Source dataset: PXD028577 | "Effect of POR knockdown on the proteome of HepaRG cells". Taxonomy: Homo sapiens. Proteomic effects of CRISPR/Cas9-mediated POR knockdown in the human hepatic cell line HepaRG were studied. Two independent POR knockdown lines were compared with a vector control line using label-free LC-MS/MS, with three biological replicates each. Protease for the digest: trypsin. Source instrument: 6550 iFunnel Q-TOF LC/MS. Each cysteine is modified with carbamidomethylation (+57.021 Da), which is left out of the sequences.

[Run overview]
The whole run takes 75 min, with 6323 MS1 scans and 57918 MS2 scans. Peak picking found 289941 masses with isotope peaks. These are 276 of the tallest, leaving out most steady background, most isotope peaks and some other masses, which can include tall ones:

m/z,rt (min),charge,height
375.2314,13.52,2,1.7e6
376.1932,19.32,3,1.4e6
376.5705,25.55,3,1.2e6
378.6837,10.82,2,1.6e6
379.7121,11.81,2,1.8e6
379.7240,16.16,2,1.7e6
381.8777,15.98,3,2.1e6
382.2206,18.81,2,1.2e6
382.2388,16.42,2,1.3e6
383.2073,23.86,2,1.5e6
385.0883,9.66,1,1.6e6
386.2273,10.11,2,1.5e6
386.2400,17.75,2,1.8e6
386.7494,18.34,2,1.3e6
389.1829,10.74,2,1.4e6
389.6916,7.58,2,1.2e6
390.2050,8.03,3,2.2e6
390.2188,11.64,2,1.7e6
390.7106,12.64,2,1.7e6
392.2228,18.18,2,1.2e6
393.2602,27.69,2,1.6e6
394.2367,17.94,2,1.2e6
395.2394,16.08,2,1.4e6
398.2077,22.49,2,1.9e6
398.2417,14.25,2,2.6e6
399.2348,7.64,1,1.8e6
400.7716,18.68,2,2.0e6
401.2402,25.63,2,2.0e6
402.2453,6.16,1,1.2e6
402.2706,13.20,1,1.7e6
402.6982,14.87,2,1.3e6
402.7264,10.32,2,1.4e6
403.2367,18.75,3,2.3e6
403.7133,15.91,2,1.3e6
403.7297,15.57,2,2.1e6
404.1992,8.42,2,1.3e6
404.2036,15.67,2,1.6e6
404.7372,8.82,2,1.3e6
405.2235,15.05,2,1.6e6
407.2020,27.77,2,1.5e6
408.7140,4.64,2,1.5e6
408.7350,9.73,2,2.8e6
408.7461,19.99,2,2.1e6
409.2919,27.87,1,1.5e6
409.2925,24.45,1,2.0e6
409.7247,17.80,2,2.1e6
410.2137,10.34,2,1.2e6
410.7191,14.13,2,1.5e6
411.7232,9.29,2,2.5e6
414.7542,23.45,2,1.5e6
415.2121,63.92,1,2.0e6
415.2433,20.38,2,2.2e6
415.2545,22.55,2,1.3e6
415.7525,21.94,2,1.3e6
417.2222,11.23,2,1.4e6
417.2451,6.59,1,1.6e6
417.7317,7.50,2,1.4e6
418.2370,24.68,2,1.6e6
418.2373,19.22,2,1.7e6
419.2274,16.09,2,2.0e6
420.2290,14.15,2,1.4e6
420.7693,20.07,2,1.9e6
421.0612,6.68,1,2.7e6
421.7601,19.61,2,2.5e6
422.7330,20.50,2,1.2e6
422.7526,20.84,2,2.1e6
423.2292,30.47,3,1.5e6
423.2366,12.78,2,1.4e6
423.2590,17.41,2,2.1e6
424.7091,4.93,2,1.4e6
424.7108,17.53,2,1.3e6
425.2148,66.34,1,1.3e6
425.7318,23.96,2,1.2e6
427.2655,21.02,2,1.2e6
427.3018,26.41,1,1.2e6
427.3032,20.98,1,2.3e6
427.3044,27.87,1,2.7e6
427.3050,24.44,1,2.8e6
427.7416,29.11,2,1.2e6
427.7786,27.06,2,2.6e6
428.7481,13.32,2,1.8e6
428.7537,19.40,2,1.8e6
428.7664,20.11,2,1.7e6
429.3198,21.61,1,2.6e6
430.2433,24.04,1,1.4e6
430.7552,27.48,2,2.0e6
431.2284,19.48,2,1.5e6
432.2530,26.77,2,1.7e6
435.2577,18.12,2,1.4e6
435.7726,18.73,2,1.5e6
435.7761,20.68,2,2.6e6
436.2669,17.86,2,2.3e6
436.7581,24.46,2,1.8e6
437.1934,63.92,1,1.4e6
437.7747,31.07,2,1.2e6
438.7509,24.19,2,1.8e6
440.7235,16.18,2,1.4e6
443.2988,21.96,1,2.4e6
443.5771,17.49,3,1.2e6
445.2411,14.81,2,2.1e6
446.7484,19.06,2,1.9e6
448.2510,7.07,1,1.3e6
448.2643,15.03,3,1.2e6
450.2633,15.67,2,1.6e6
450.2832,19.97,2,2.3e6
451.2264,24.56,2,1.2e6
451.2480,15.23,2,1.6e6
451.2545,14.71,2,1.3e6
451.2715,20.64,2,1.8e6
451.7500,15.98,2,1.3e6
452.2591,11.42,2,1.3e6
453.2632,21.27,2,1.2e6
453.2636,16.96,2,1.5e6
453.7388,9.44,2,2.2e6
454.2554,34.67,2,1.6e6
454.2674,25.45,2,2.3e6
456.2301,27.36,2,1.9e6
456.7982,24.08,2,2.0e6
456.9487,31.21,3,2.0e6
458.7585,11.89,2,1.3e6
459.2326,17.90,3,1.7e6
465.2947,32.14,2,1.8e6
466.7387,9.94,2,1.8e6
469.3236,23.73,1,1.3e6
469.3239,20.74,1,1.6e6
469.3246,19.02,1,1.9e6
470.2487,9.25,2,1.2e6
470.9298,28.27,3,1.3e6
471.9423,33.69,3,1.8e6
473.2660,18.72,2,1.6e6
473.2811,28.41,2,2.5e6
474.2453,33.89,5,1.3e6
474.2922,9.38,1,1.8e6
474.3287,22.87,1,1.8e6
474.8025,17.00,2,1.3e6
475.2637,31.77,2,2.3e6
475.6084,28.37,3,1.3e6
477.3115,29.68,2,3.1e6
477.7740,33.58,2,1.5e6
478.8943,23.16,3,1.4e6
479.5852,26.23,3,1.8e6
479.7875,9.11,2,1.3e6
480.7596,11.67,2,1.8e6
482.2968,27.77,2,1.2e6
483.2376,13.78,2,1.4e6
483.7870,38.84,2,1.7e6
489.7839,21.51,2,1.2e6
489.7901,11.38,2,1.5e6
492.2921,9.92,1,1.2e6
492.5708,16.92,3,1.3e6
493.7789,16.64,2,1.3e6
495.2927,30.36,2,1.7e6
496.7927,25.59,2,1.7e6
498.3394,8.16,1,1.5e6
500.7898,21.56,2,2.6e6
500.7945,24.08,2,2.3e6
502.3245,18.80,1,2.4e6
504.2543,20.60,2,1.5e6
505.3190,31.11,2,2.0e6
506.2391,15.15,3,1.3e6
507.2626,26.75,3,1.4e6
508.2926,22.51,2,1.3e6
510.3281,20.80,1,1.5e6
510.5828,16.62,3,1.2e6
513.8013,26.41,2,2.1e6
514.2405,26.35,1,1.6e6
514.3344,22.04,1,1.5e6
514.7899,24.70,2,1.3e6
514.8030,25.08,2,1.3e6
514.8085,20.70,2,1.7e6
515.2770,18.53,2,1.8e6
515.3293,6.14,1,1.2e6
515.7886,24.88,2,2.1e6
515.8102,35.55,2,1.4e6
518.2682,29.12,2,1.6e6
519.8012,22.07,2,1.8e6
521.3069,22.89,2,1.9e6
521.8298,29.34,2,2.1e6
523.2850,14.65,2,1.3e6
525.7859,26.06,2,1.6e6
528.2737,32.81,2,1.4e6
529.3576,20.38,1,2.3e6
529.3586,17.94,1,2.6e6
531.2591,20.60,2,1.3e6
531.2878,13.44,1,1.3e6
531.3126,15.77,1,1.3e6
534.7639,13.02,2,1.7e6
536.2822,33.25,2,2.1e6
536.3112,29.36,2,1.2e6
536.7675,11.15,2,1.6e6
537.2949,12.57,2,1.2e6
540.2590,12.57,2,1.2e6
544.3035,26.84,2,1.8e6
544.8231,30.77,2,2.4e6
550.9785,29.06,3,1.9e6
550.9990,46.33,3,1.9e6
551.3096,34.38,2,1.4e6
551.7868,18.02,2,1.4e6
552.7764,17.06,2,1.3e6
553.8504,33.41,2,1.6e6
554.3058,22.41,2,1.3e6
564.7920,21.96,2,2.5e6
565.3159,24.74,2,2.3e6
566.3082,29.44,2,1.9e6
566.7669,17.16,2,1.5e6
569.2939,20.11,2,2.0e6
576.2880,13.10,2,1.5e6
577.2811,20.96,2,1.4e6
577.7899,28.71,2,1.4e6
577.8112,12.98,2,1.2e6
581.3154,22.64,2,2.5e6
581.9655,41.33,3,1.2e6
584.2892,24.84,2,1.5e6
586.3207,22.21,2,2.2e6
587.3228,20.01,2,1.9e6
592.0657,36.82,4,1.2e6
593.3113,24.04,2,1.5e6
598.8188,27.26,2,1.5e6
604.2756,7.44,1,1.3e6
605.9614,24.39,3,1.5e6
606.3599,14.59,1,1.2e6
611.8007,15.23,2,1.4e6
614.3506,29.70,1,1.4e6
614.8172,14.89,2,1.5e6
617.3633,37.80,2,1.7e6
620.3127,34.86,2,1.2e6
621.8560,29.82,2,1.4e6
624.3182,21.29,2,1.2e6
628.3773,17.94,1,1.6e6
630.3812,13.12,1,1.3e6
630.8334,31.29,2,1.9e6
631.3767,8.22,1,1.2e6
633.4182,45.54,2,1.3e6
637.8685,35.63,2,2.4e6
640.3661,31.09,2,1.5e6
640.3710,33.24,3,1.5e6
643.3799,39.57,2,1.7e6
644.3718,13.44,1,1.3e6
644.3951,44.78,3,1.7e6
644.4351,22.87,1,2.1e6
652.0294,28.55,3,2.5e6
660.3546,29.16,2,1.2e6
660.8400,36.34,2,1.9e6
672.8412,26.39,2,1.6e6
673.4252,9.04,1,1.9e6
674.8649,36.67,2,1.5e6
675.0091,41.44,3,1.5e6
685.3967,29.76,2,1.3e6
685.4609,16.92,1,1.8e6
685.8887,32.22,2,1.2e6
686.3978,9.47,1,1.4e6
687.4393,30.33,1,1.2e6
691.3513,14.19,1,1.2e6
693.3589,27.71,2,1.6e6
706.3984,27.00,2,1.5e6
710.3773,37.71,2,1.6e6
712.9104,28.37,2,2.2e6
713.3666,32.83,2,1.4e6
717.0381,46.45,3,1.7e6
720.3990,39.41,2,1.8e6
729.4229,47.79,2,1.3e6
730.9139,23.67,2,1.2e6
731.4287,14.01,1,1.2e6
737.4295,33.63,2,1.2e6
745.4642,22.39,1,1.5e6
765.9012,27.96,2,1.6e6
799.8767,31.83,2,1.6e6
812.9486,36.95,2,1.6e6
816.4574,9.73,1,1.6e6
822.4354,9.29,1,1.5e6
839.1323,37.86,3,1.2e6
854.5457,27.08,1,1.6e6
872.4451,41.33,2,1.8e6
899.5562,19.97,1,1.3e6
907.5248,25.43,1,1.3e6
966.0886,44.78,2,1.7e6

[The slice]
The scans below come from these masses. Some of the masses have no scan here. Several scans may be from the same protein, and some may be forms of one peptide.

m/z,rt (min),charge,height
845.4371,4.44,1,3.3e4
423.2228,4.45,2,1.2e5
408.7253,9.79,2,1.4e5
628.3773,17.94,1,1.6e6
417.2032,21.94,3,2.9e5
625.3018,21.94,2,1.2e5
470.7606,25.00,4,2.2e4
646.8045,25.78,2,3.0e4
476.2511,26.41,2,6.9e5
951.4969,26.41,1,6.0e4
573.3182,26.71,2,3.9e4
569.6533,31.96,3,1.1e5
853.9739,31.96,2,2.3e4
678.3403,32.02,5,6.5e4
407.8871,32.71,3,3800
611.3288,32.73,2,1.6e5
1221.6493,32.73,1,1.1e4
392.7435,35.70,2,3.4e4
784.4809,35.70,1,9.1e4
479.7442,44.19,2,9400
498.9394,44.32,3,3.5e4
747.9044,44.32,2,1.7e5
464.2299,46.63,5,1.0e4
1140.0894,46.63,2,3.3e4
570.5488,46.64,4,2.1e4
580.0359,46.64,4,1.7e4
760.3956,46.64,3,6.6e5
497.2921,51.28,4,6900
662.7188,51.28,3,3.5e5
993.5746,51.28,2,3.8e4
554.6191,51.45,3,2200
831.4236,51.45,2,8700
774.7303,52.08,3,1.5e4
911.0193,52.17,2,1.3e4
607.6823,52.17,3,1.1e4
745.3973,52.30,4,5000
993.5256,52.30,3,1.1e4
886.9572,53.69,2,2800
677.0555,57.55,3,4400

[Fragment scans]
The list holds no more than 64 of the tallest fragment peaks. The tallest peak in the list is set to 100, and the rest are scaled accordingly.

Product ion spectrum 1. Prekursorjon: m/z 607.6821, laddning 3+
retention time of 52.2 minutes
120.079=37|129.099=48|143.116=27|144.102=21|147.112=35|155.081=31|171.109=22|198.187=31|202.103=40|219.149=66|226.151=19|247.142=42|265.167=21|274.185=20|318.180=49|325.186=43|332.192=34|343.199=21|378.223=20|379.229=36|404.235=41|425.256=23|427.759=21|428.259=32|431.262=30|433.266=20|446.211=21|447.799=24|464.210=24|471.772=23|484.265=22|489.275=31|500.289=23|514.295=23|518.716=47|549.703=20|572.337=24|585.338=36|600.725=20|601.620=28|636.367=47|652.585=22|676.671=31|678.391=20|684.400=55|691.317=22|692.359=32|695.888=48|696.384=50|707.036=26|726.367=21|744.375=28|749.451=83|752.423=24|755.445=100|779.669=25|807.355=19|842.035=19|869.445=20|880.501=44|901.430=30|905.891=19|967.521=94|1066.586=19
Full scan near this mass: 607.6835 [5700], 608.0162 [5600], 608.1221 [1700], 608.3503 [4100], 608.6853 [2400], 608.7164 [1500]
Peaks accounted for:
y1 +K	147.112
y5	636.367
y6 +L	749.451
y8 +SM	967.521
y8^2+	484.265
y9 +V	1066.586
y13^2+	695.888
y14^2+ +L	752.423
b2 +FV	247.142
b3 +A	318.180
b4 +L	431.262
b6 +PG	585.338
b7 +V	684.400
b8 +A	755.445
a2	219.149
PGVA internal	325.186
immonium F	120.079
y13^2+ isotope	696.384
Putative IDs: {"FVALPGVAVSMLNVYLK": "99%"}
Protein: Cytochrome c oxidase subunit 6A1, mitochondrial (COX6A1, P12074)

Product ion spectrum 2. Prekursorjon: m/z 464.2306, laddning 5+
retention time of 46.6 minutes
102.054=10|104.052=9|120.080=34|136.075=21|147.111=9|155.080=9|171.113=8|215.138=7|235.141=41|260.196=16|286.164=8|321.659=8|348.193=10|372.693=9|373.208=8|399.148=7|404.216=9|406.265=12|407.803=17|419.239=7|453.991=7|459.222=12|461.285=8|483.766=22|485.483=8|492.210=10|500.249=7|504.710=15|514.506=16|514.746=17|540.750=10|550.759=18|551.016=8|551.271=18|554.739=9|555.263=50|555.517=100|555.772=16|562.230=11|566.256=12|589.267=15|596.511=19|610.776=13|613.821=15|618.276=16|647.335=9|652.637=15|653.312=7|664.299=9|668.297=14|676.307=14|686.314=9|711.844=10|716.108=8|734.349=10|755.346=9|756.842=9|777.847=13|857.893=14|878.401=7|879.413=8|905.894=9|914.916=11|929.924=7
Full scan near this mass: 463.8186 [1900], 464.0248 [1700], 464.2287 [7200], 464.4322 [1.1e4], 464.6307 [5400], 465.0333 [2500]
Peaks accounted for: none made
Putative IDs: not identified

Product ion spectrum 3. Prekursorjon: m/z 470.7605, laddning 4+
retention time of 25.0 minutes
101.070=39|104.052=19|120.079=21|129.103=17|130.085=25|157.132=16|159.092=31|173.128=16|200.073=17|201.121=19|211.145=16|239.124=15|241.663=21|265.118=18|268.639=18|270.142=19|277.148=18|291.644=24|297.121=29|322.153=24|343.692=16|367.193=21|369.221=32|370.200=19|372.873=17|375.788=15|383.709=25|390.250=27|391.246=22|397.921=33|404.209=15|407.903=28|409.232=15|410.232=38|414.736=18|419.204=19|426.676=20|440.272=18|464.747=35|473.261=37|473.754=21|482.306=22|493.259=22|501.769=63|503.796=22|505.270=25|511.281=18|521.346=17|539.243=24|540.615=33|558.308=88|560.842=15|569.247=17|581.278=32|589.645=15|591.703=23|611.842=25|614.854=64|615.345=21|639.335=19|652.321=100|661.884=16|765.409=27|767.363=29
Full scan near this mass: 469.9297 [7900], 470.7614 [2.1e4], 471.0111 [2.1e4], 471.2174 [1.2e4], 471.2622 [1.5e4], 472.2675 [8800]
Peaks accounted for:
y8^2+	501.769
y9^2+ +L	558.308
y10^2+ +L	614.854
y14^3+	589.645
b5	652.321
b6 +L	765.409
y8-17^2+	493.259
immonium Q	101.070
Putative IDs: {"ILCHQLLVQVCDLLR": "80%"}
Protein: FERM domain-containing protein 6 (FRMD6, Q96NE9), if the peptide is right

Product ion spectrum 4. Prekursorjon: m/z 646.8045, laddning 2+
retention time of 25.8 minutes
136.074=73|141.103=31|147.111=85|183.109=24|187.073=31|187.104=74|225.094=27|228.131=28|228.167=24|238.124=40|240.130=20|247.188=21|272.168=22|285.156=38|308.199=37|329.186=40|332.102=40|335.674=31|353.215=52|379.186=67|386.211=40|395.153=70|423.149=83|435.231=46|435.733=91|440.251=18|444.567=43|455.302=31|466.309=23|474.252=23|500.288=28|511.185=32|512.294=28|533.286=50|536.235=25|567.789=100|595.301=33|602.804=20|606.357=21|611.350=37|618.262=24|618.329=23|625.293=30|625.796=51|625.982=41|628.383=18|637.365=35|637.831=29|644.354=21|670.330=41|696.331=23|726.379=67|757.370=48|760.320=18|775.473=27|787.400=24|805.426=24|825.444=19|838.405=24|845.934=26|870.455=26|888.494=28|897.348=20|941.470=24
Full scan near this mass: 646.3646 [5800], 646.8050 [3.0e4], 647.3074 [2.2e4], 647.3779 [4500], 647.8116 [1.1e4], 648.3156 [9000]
Peaks accounted for:
y2 +PR	272.168
y3 +N	386.211
y4 +F	533.286
y5 +H	670.330
y5^2+	335.674
y6 +S	757.370
y6^2+	379.186
y7 +L	870.455
y7^2+	435.733
y9^2+ +TY	567.789
b3 +(+43.01)-DTY	423.149
b4 +L	536.235
b6 +SH	760.320
a3	395.153
immonium Y	136.074
Putative IDs: {"(+43.01)-DTYLSHFNPR": "85%"}
Protein: Nicotinamide N-methyltransferase (NNMT, P40261)

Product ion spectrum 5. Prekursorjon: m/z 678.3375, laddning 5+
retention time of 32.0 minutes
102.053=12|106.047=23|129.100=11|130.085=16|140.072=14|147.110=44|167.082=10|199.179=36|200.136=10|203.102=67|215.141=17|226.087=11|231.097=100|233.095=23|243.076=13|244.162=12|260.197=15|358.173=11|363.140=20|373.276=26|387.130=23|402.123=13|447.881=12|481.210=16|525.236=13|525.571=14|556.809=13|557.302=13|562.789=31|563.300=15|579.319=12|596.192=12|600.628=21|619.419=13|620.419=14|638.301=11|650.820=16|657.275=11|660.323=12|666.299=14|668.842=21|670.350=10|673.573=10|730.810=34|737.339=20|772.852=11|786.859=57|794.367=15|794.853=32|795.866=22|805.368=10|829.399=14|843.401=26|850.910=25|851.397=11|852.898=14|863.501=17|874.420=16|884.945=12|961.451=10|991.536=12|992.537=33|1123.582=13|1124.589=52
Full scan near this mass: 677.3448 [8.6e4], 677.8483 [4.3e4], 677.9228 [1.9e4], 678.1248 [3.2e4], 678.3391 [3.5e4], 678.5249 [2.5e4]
Peaks accounted for: none made
Putative IDs: not identified

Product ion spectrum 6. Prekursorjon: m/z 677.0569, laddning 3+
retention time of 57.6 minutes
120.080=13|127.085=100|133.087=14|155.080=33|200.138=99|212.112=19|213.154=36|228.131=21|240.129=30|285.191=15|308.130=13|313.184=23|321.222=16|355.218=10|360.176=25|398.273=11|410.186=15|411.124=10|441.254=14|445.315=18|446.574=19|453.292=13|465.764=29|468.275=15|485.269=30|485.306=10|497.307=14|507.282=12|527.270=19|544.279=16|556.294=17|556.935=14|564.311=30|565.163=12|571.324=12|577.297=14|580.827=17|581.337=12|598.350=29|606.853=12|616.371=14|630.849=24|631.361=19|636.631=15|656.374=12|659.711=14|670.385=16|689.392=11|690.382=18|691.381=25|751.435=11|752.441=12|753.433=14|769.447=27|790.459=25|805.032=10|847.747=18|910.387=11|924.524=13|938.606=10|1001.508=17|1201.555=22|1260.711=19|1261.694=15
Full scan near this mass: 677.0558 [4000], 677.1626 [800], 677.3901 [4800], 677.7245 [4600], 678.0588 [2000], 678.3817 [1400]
Peaks accounted for:
y5	577.297
y6 +I	690.382
y12^2+	630.849
b2 +NL	228.131
b5 +GSL	485.269
b6 +L	598.350
b7 +K(+43.01)	769.447
b11^2+	564.311
b13^2+ +LV	670.385
b7-18	751.435
a2	200.138
LLK(+43.01) internal	398.273
SLLK(+43.01) internal	485.306
immonium F	120.080
Putative IDs: {"NLGSLLK(+43.01)PGGFLVIMDALK": "40%"}
Protein: Nicotinamide N-methyltransferase (NNMT, P40261), if the peptide is right

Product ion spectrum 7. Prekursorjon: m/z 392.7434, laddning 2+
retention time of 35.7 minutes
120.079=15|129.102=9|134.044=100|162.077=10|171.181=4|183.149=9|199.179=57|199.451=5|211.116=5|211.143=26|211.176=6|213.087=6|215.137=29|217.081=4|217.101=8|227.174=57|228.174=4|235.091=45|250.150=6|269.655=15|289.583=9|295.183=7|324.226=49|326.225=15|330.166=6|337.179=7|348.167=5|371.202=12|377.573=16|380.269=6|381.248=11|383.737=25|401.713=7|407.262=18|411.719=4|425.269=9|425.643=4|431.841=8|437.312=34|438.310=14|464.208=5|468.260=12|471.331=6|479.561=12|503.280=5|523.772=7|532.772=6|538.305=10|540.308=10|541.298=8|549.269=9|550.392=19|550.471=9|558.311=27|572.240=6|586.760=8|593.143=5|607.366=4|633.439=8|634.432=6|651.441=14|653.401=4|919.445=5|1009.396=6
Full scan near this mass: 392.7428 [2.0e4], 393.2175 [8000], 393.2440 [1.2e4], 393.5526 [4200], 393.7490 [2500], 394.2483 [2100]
Peaks accounted for:
y1 +D	134.044
y2 +T	235.091
y5 +PLL	558.311
b2 +II	227.174
b3 +P	324.226
b4 +L	437.312
b5 +L	550.392
b6 +T	651.441
y2-18	217.081
y3-18	330.166
a2	199.179
precursor-18^2+	383.737
IP-28 internal	183.149
IP internal	211.143
LT internal	215.137
Putative IDs: {"IIPLLTD": "95%"}
Protein: Epoxide hydrolase 1 (EPHX1, P07099) (or a close relative)

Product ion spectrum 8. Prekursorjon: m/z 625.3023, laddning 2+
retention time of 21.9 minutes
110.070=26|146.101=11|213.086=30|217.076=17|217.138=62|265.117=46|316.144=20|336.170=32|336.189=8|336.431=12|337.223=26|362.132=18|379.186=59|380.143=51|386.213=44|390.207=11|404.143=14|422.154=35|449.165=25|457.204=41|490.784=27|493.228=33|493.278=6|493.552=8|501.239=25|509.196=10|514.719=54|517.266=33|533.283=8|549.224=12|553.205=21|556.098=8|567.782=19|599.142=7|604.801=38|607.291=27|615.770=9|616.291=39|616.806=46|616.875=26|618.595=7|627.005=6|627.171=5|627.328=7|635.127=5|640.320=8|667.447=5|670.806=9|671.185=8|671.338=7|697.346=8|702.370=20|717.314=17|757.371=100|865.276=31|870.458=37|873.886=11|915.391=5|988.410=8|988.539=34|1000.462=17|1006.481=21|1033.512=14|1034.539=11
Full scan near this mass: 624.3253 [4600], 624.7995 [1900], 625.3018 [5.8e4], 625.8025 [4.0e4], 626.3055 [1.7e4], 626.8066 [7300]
Compared with scan 4, this peptide measures about 43.00 Da lighter. Shared peaks include scan 4's y3, y4, y6, y6^2+, y7 and y9^2+. Moved by the same mass: scan 4's b3 to 380.143, b4 to 493.228, b6 to 717.314.
Peaks accounted for:
y3 +NPR	386.213
y4 +F	533.283
y6 +SH	757.371
y6^2+	379.186
y7 +L	870.458
y8 +Y	1033.512
y8^2+	517.266
y9^2+ +T	567.782
b3 +DTY	380.143
b4 +L	493.228
b6 +SH	717.314
b3-18	362.132
precursor-18^2+	616.291
immonium H	110.070
Putative IDs: {"DTYLSHFNPR": "99%"}
Protein: Nicotinamide N-methyltransferase (NNMT, P40261)

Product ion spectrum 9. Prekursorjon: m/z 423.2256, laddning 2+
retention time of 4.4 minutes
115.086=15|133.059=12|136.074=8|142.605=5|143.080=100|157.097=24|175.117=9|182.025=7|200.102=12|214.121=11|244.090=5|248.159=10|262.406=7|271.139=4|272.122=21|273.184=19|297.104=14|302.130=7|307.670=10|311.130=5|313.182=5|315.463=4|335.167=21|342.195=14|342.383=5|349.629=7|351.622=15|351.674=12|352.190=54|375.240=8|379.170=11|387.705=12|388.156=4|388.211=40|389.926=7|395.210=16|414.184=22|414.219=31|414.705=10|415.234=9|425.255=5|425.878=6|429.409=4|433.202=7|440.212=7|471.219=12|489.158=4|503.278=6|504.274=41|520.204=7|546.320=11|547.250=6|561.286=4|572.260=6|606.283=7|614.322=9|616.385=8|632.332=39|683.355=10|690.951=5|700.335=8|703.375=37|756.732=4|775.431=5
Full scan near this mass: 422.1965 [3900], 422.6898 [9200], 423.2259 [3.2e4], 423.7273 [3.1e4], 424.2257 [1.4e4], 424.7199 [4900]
Peaks accounted for:
y1 +R	175.117
y3 +TV	375.240
y4 +E	504.274
y5 +Q	632.332
y6 +A	703.375
y6^2+	352.190
y7^2+ +A	387.705
b2 +AA	143.080
b3 +A	214.121
b5 +QE	471.219
b6 +T	572.260
y5-18	614.322
y5-18^2+	307.670
a2	115.086
precursor-18^2+	414.219
precursor-17^2+	414.705
AQ internal	200.102
AAQ internal	271.139
Putative IDs: {"AAAQETVR": "99%"}
Protein: (3R)-3-hydroxyacyl-CoA dehydrogenase (HSD17B8, Q92506)

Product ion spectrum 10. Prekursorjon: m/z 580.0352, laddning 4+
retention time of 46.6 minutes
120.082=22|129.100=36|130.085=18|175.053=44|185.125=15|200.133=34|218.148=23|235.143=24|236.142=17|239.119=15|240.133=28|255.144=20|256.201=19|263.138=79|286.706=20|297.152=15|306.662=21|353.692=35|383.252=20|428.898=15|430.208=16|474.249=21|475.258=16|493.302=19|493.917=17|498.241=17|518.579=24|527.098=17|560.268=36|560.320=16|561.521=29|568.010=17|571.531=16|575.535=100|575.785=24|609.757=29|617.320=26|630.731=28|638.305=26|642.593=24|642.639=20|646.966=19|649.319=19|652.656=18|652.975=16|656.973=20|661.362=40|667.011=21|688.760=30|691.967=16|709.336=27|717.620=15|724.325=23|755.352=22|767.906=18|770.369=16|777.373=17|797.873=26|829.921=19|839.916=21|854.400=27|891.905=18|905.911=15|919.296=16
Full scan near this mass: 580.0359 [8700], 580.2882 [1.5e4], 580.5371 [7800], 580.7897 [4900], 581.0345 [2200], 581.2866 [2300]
Peaks accounted for: none made
Putative IDs: no confident match

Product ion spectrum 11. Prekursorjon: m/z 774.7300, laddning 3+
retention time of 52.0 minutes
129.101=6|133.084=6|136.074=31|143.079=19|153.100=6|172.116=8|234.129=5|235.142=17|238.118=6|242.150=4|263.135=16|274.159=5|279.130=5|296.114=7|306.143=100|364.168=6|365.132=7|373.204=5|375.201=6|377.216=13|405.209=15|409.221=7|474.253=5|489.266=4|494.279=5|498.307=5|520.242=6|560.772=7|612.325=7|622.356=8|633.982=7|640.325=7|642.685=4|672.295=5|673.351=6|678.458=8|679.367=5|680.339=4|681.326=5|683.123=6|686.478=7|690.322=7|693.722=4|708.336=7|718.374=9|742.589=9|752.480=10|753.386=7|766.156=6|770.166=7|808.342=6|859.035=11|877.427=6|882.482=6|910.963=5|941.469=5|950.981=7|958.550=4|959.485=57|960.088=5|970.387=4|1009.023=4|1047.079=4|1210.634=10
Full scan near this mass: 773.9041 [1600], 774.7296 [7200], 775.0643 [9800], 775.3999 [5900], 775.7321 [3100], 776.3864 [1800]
Peaks accounted for:
y3 +PEK	373.204
y4 +T	474.253
y10	1210.634
y11^2+ +F	679.367
y16^2+	910.963
y17^2+ +P	959.485
y18^2+ +V	1009.023
b1 +(+43.01)-V	143.079
b2 +Y	306.143
b3 +V	405.209
y1-18	129.101
y17-17^2+	950.981
a3	377.216
YV-28 internal	235.142
YV internal	263.135
immonium Y	136.074
Putative IDs: {"(+43.01)-VYVPTGFSAFPFELLHTPEK": "35%"}
Protein: Epoxide hydrolase 1 (EPHX1, P07099), if the peptide is right

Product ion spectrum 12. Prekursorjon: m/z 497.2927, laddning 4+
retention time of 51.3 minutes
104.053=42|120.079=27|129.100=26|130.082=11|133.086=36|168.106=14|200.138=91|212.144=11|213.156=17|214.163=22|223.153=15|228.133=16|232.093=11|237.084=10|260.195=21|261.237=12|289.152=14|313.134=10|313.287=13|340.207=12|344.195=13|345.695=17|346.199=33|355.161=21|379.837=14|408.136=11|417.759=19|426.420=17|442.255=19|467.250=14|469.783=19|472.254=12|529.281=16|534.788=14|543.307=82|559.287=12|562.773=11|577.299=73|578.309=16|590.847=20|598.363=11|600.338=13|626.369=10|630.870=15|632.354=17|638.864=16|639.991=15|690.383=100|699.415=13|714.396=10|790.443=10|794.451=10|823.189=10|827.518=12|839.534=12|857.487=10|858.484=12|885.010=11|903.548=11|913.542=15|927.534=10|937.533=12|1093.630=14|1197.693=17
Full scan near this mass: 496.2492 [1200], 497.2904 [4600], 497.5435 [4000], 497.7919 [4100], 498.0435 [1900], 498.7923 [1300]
Peaks accounted for:
y2 +LK	260.195
y5 +MDA	577.299
y5^2+	289.152
y6 +I	690.383
y6^2+	345.695
b2 +NL	228.133
b10	937.533
b12 +FL	1197.693
y1-18	129.100
y5-18	559.287
b4-17	355.161
a2	200.138
PGGFL internal	472.254
immonium M	104.053
immonium F	120.079
Putative IDs: {"NLGSLLKPGGFLVIMDALK": "90%"}
Protein: Nicotinamide N-methyltransferase (NNMT, P40261)

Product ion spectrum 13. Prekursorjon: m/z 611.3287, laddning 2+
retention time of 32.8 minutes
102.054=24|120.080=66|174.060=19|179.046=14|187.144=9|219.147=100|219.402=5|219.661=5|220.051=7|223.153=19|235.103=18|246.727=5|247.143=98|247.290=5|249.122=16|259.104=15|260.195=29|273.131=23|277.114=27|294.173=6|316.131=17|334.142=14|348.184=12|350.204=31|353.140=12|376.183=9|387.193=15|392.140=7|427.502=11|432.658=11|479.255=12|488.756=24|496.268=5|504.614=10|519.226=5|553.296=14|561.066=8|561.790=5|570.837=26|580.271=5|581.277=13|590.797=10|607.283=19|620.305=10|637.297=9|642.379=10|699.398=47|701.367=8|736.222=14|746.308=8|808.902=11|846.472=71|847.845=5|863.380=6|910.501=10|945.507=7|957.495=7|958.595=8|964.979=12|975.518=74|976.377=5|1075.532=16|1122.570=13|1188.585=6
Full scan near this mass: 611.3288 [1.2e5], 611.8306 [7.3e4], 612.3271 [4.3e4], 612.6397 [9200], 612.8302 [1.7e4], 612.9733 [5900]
Peaks accounted for:
y2 +LK	260.195
y6	642.379
y7 +G	699.398
y7^2+	350.204
y8 +F	846.472
y9 +E	975.518
y10 +F	1122.570
y10^2+	561.790
b2 +VF	247.143
b3 +E	376.183
b5 +FG	580.271
b6 +G	637.297
b8 +PE	863.380
b10 +VL	1075.532
y9-18	957.495
y9-18^2+	479.255
a2	219.147
a3	348.184
FE-28 internal	249.122
FE-18 internal	259.104
FE internal	277.114
immonium E	102.054
immonium F	120.080
Putative IDs: {"VFEFGGPEVLK": "99%"}
Protein: Quinone oxidoreductase (CRYZ, Q08257)

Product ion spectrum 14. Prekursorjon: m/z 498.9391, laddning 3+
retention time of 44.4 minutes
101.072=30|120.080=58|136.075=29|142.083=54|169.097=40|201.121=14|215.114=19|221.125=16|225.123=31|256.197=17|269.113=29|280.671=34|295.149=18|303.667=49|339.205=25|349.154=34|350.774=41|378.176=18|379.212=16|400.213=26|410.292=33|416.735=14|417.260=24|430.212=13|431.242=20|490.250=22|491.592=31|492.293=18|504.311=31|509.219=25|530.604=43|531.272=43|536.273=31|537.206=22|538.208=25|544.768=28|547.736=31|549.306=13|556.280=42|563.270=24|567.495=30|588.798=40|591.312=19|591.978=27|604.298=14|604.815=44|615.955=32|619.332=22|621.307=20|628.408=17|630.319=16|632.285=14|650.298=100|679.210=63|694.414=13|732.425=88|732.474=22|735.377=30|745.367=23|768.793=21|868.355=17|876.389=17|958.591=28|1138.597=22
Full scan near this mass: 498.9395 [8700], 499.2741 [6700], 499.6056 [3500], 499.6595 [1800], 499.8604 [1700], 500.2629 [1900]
Peaks accounted for:
y4	504.311
y5 +D	619.332
y6 +L	732.425
y8 +LI	958.591
b4	537.206
b5 +L	650.298
b5-18	632.285
b6-18	745.367
a2	221.125
immonium Q	101.072
immonium F	120.080
Putative IDs: {"TFCQLILDPIFK": "90%"}
Protein: Elongation factor 2 (EEF2, P13639)

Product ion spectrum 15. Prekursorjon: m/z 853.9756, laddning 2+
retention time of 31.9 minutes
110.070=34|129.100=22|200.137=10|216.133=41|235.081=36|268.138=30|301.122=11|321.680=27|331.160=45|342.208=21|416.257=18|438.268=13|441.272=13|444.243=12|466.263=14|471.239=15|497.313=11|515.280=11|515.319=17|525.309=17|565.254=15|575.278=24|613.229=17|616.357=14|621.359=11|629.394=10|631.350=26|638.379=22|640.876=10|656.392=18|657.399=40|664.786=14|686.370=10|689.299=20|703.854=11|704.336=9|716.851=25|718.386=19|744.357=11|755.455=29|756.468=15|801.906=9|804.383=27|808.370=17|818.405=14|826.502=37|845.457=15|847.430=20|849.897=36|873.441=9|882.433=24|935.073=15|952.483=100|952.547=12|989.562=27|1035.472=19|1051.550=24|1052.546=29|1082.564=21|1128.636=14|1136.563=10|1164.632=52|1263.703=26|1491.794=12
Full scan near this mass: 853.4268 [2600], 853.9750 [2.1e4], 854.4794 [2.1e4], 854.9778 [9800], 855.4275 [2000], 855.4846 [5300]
Peaks accounted for:
y6	631.350
y7 +S	718.386
y9 +AY	952.483
y10 +V	1051.550
y11 +L	1164.632
y12 +V	1263.703
b2 +SK	216.133
b3 +D	331.160
b4 +I	444.243
b6 +VL	656.392
b7 +V	755.455
b8 +A	826.502
b9 +Y	989.562
b6-18	638.379
precursor-17^2+	845.457
DIVL internal	441.272
y10 isotope	1052.546
Putative IDs: {"SKDIVLVAYSALGSQR": "99%"}
Protein: Aldo-keto reductase family 1 member C3 (AKR1C3, P42330) (or a close relative)

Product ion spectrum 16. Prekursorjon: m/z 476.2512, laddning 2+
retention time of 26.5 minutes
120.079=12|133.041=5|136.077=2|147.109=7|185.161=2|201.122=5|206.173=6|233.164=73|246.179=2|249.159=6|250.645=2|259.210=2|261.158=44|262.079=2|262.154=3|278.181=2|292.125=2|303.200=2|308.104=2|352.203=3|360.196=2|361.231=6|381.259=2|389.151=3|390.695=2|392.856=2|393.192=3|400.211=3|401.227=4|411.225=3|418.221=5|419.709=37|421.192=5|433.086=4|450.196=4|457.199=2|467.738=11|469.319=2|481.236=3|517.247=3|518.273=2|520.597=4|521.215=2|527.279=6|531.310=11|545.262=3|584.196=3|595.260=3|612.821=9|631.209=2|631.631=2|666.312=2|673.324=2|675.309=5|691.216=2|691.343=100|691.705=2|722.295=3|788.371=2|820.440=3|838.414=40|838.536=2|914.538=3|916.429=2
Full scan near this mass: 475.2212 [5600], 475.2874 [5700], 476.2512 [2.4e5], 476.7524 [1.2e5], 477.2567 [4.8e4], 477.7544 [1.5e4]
Peaks accounted for:
y2 +VK	246.179
y3 +G	303.200
y5 +LD	531.310
y6 +C	691.343
y7 +F	838.414
y7^2+	419.709
b2 +IF	261.158
b3 +C	421.192
y6-18	673.324
a2	233.164
a3	393.192
precursor-17^2+	467.738
FC internal	308.104
immonium F	120.079
immonium C(cam)	133.041
Putative IDs: {"IFCLDGVK": "99%"}
Protein: Nicotinamide N-methyltransferase (NNMT, P40261)

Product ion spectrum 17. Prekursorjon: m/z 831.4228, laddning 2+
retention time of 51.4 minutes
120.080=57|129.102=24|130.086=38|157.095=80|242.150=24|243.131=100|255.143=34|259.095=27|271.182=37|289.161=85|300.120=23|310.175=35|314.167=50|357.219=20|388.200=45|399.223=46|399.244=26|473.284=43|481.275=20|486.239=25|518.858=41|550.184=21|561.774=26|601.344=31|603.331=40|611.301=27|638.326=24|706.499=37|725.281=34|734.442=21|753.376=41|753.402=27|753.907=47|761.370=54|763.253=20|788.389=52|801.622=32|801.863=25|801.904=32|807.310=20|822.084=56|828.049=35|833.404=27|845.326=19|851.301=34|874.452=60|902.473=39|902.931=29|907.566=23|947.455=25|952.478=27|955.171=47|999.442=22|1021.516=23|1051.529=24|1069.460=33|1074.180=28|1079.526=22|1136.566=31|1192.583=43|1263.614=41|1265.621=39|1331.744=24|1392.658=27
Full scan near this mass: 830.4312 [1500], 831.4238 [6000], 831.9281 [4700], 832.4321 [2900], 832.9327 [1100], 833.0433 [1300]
Peaks accounted for:
y2 +NR	289.161
y4 +AL	473.284
y5 +Q	601.344
y6 +C	761.370
y7 +I	874.452
y8 +F	1021.516
y10 +GN	1192.583
y11 +A	1263.614
y12 +E	1392.658
y13^2+ +L	753.376
b1 +(+43.01)-L	157.095
b3 +LE	399.223
b7	788.389
a1	129.102
LEA internal	314.167
immonium F	120.080
Putative IDs: {"(+43.01)-LLEAGNFICQALNR": "90%"}
Protein: Hydroxymethylglutaryl-CoA lyase, mitochondrial (HMGCL, P35914)

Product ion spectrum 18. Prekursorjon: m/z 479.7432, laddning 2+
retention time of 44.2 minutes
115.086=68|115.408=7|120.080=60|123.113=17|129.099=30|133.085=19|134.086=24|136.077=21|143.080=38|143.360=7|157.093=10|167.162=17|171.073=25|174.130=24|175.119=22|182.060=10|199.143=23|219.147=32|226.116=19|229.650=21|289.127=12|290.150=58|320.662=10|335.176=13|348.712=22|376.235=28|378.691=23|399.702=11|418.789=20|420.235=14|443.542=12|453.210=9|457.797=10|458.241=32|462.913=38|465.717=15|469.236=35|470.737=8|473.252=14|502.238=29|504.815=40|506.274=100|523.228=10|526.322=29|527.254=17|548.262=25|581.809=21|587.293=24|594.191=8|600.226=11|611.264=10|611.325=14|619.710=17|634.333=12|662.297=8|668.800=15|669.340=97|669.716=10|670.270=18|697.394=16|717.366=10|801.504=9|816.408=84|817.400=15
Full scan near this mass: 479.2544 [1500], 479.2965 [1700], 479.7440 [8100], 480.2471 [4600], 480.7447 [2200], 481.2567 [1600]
Peaks accounted for:
y1 +R	175.119
y4 +SLM	506.274
y5 +Y	669.340
y5^2+	335.176
y6 +F	816.408
b1 +(+43.01)-V	143.080
b2 +F	290.150
b3 +Y	453.210
y2-17	289.127
y6-18^2+	399.702
a1	115.086
precursor-18^2+	470.737
immonium F	120.080
immonium Y	136.077
Putative IDs: {"(+43.01)-VFYSLMR": "80%"}
Protein: Epoxide hydrolase 1 (EPHX1, P07099), if the peptide is right

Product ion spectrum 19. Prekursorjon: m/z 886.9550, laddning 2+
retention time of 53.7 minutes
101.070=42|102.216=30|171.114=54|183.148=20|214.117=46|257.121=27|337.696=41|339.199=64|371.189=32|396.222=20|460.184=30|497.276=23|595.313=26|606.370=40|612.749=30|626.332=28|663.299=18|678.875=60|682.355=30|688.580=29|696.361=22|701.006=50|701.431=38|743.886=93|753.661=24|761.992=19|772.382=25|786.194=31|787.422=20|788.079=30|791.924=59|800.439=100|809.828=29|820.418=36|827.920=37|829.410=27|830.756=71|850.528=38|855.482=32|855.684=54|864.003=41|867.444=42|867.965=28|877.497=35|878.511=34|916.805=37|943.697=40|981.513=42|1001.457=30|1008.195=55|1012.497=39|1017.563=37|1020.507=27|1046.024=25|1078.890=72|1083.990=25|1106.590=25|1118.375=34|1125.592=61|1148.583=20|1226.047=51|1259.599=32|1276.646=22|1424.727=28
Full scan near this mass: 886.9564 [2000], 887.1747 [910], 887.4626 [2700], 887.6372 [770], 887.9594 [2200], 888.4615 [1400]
Peaks accounted for:
y8	1020.507
y10 +GA	1148.583
y11 +Q	1276.646
y13^2+ +PL	743.886
y14^2+ +L	800.439
b4	497.276
b6 +QG	682.355
b9 +AQM	1012.497
b10 +L	1125.592
y11-17	1259.599
y14-17^2+	791.924
PLQG internal	396.222
immonium Q	101.070
Putative IDs: {"(+42.01)-MLPLQGAQMLQMLEK": "99%"}
Protein: Glycine N-acyltransferase (GLYAT, Q6IB77)

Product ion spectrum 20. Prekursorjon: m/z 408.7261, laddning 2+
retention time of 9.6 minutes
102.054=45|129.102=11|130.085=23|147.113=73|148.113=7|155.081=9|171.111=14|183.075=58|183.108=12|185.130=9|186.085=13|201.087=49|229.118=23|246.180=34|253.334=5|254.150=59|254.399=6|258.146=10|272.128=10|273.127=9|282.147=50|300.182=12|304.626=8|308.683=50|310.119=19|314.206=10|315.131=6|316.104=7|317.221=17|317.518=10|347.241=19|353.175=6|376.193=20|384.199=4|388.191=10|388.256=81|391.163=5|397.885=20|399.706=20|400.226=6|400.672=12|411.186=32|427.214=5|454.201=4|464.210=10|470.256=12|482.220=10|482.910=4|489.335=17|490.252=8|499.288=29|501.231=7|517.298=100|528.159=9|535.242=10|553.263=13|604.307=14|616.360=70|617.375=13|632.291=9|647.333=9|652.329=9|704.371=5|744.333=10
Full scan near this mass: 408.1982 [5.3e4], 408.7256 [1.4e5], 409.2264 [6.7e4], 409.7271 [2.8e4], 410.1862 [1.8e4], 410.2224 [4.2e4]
Peaks accounted for:
y1 +K	147.113
y2 +V	246.180
y3 +A	317.221
y4 +A	388.256
y5 +E	517.298
y6 +V	616.360
y6^2+	308.683
b2 +EA	201.087
y1-18	129.102
y1-17	130.085
y5-18	499.288
b2-18	183.075
b3-18	282.147
b4-18	411.186
b5-18	482.220
b6-18	553.263
b7-18	652.329
a1	102.054
VE internal	229.118
Putative IDs: {"EAVEAAVK": "99%"}
Protein: Nicotinamide N-methyltransferase (NNMT, P40261)

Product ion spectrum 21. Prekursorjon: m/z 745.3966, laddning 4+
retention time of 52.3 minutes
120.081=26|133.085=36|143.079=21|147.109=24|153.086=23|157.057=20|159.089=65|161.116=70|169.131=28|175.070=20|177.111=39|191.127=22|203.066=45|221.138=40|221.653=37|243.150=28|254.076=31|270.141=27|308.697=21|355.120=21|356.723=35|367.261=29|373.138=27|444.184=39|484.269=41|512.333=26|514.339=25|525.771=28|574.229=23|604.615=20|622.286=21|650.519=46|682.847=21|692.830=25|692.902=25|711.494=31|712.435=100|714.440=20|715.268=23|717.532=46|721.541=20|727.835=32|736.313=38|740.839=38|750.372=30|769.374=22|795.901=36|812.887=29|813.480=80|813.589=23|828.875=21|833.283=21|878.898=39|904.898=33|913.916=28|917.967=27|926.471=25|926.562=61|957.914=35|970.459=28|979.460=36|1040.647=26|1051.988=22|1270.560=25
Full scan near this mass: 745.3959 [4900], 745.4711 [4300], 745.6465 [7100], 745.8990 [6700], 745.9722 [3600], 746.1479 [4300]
Peaks accounted for:
y7	712.435
y7^2+	356.723
y8 +T	813.480
y9 +I	926.562
b2 +DS	203.066
b11	1270.560
b16^2+	913.916
b17^2+ +L	970.459
b4-18	373.138
b16-18^2+	904.898
a2	175.070
WGEA internal	444.184
immonium W	159.089
Putative IDs: {"DSSTWTVDHQLLWGEALLITPVLQAGK": "90%"}
Protein: Lysosomal alpha-glucosidase (GAA, P10253)

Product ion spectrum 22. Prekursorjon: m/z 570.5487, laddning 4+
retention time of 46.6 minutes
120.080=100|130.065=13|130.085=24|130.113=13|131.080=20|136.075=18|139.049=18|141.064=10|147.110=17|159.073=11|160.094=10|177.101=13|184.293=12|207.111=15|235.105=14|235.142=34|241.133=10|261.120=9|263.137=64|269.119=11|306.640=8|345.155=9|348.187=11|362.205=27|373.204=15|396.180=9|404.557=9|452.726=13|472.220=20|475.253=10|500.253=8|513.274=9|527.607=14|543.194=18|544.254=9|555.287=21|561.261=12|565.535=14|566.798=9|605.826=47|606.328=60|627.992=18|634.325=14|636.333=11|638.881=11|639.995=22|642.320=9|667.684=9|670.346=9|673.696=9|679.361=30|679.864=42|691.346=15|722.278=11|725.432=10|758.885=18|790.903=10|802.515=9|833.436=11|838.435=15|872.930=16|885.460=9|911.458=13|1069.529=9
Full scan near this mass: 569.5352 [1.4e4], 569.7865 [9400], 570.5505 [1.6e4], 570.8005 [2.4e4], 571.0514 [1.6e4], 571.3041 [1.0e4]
Peaks accounted for:
y1 +K	147.110
y3 +PE	373.204
y10^2+	605.826
y11^2+ +F	679.361
y17^3+	639.995
b2 +VY	263.137
b3 +V	362.205
b10	1069.529
y1-17	130.085
y2-17^2+	130.065
y8-17^2+	475.253
y11-18^2+	670.346
a2	235.142
PTGFSA internal	561.261
immonium F	120.080
immonium Y	136.075
y10^2+ isotope	606.328
y11^2+ isotope	679.864
Putative IDs: {"VYVPTGFSAFPFELLHTPEK": "90%"}
Protein: Epoxide hydrolase 1 (EPHX1, P07099)

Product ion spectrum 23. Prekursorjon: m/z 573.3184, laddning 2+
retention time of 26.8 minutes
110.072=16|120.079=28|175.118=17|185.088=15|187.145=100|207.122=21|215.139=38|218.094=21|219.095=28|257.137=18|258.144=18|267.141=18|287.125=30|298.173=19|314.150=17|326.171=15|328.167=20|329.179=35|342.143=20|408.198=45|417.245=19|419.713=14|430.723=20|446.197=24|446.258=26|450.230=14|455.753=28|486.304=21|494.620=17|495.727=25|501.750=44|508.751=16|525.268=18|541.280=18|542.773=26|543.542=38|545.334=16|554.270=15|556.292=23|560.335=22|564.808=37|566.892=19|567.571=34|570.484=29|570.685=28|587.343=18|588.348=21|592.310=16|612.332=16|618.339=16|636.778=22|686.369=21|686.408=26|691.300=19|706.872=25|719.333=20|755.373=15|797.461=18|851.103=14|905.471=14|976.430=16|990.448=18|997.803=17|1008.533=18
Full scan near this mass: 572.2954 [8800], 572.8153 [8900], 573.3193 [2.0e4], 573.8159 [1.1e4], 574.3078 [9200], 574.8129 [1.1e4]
Peaks accounted for:
y1 +R	175.118
y4 +PTL	486.304
y5 +T	587.343
y6 +V	686.408
b2 +TL	215.139
b3 +N	329.179
b5-18	541.280
a2	187.145
precursor-17^2+	564.808
VTP internal	298.173
Putative IDs: {"TLNMVTPTLR": "99%"}
Protein: Receptor-type tyrosine-protein phosphatase mu (PTPRM, P28827)

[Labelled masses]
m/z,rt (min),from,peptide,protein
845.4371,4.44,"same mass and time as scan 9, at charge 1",AAAQETVR,HSD17B8
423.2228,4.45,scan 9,AAAQETVR,HSD17B8
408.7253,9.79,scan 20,EAVEAAVK,NNMT
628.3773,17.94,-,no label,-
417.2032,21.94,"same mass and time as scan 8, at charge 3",DTYLSHFNPR,NNMT
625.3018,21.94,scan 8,DTYLSHFNPR,NNMT
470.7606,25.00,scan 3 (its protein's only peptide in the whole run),ILCHQLLVQVCDLLR (uncertain),"FRMD6, if the peptide is right (rests on one peptide)"
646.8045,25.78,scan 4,(+43.01)-DTYLSHFNPR,NNMT
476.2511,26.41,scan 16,IFCLDGVK,NNMT
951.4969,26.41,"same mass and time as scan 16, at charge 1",IFCLDGVK,NNMT
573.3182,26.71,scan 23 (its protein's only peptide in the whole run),TLNMVTPTLR,PTPRM (rests on one peptide)
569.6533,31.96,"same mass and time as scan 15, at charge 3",SKDIVLVAYSALGSQR,AKR1C3 (or a close relative)
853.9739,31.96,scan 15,SKDIVLVAYSALGSQR,AKR1C3 (or a close relative)
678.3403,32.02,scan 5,no label,-
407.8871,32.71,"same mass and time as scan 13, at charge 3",VFEFGGPEVLK,CRYZ
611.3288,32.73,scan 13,VFEFGGPEVLK,CRYZ
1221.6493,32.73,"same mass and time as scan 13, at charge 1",VFEFGGPEVLK,CRYZ
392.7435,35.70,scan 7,IIPLLTD,EPHX1 (or a close relative)
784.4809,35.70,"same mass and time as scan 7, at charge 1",IIPLLTD,EPHX1 (or a close relative)
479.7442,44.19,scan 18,(+43.01)-VFYSLMR (uncertain),"EPHX1, if the peptide is right"
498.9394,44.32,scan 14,TFCQLILDPIFK,EEF2
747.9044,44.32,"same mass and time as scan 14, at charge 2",TFCQLILDPIFK,EEF2
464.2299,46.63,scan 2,no label,-
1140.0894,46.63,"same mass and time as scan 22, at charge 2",VYVPTGFSAFPFELLHTPEK,EPHX1
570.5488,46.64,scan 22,VYVPTGFSAFPFELLHTPEK,EPHX1
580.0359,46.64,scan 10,no label,-
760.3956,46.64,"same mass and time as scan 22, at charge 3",VYVPTGFSAFPFELLHTPEK,EPHX1
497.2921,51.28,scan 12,NLGSLLKPGGFLVIMDALK,NNMT
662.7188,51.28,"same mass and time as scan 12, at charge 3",NLGSLLKPGGFLVIMDALK,NNMT
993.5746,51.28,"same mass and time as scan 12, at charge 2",NLGSLLKPGGFLVIMDALK,NNMT
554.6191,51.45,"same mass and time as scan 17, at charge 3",(+43.01)-LLEAGNFICQALNR,HMGCL
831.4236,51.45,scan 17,(+43.01)-LLEAGNFICQALNR,HMGCL
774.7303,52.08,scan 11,(+43.01)-VYVPTGFSAFPFELLHTPEK (only a guess),"EPHX1, if the peptide is right"
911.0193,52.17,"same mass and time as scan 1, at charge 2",FVALPGVAVSMLNVYLK,COX6A1
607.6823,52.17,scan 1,FVALPGVAVSMLNVYLK,COX6A1
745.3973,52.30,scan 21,DSSTWTVDHQLLWGEALLITPVLQAGK,GAA
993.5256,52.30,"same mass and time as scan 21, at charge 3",DSSTWTVDHQLLWGEALLITPVLQAGK,GAA
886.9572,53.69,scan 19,(+42.01)-MLPLQGAQMLQMLEK,GLYAT
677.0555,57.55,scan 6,NLGSLLK(+43.01)PGGFLVIMDALK (only a guess),"NNMT, if the peptide is right"

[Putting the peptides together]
- Scans 4, 8, 12, 16 and 20: 4 peptides of Nicotinamide N-methyltransferase (NNMT, P40261). These scans cover residues 9-18, 48-55, 182-200 and 219-226 of its 264 residues. Scan 6 may belong here too.
- Scans 7 and 22: 2 peptides of Epoxide hydrolase 1 (EPHX1, P07099). These scans cover residues 160-166 and 392-411 of its 455 residues. 1 of the peptides could also come from a close relative. Scans 11 and 18 may belong here too.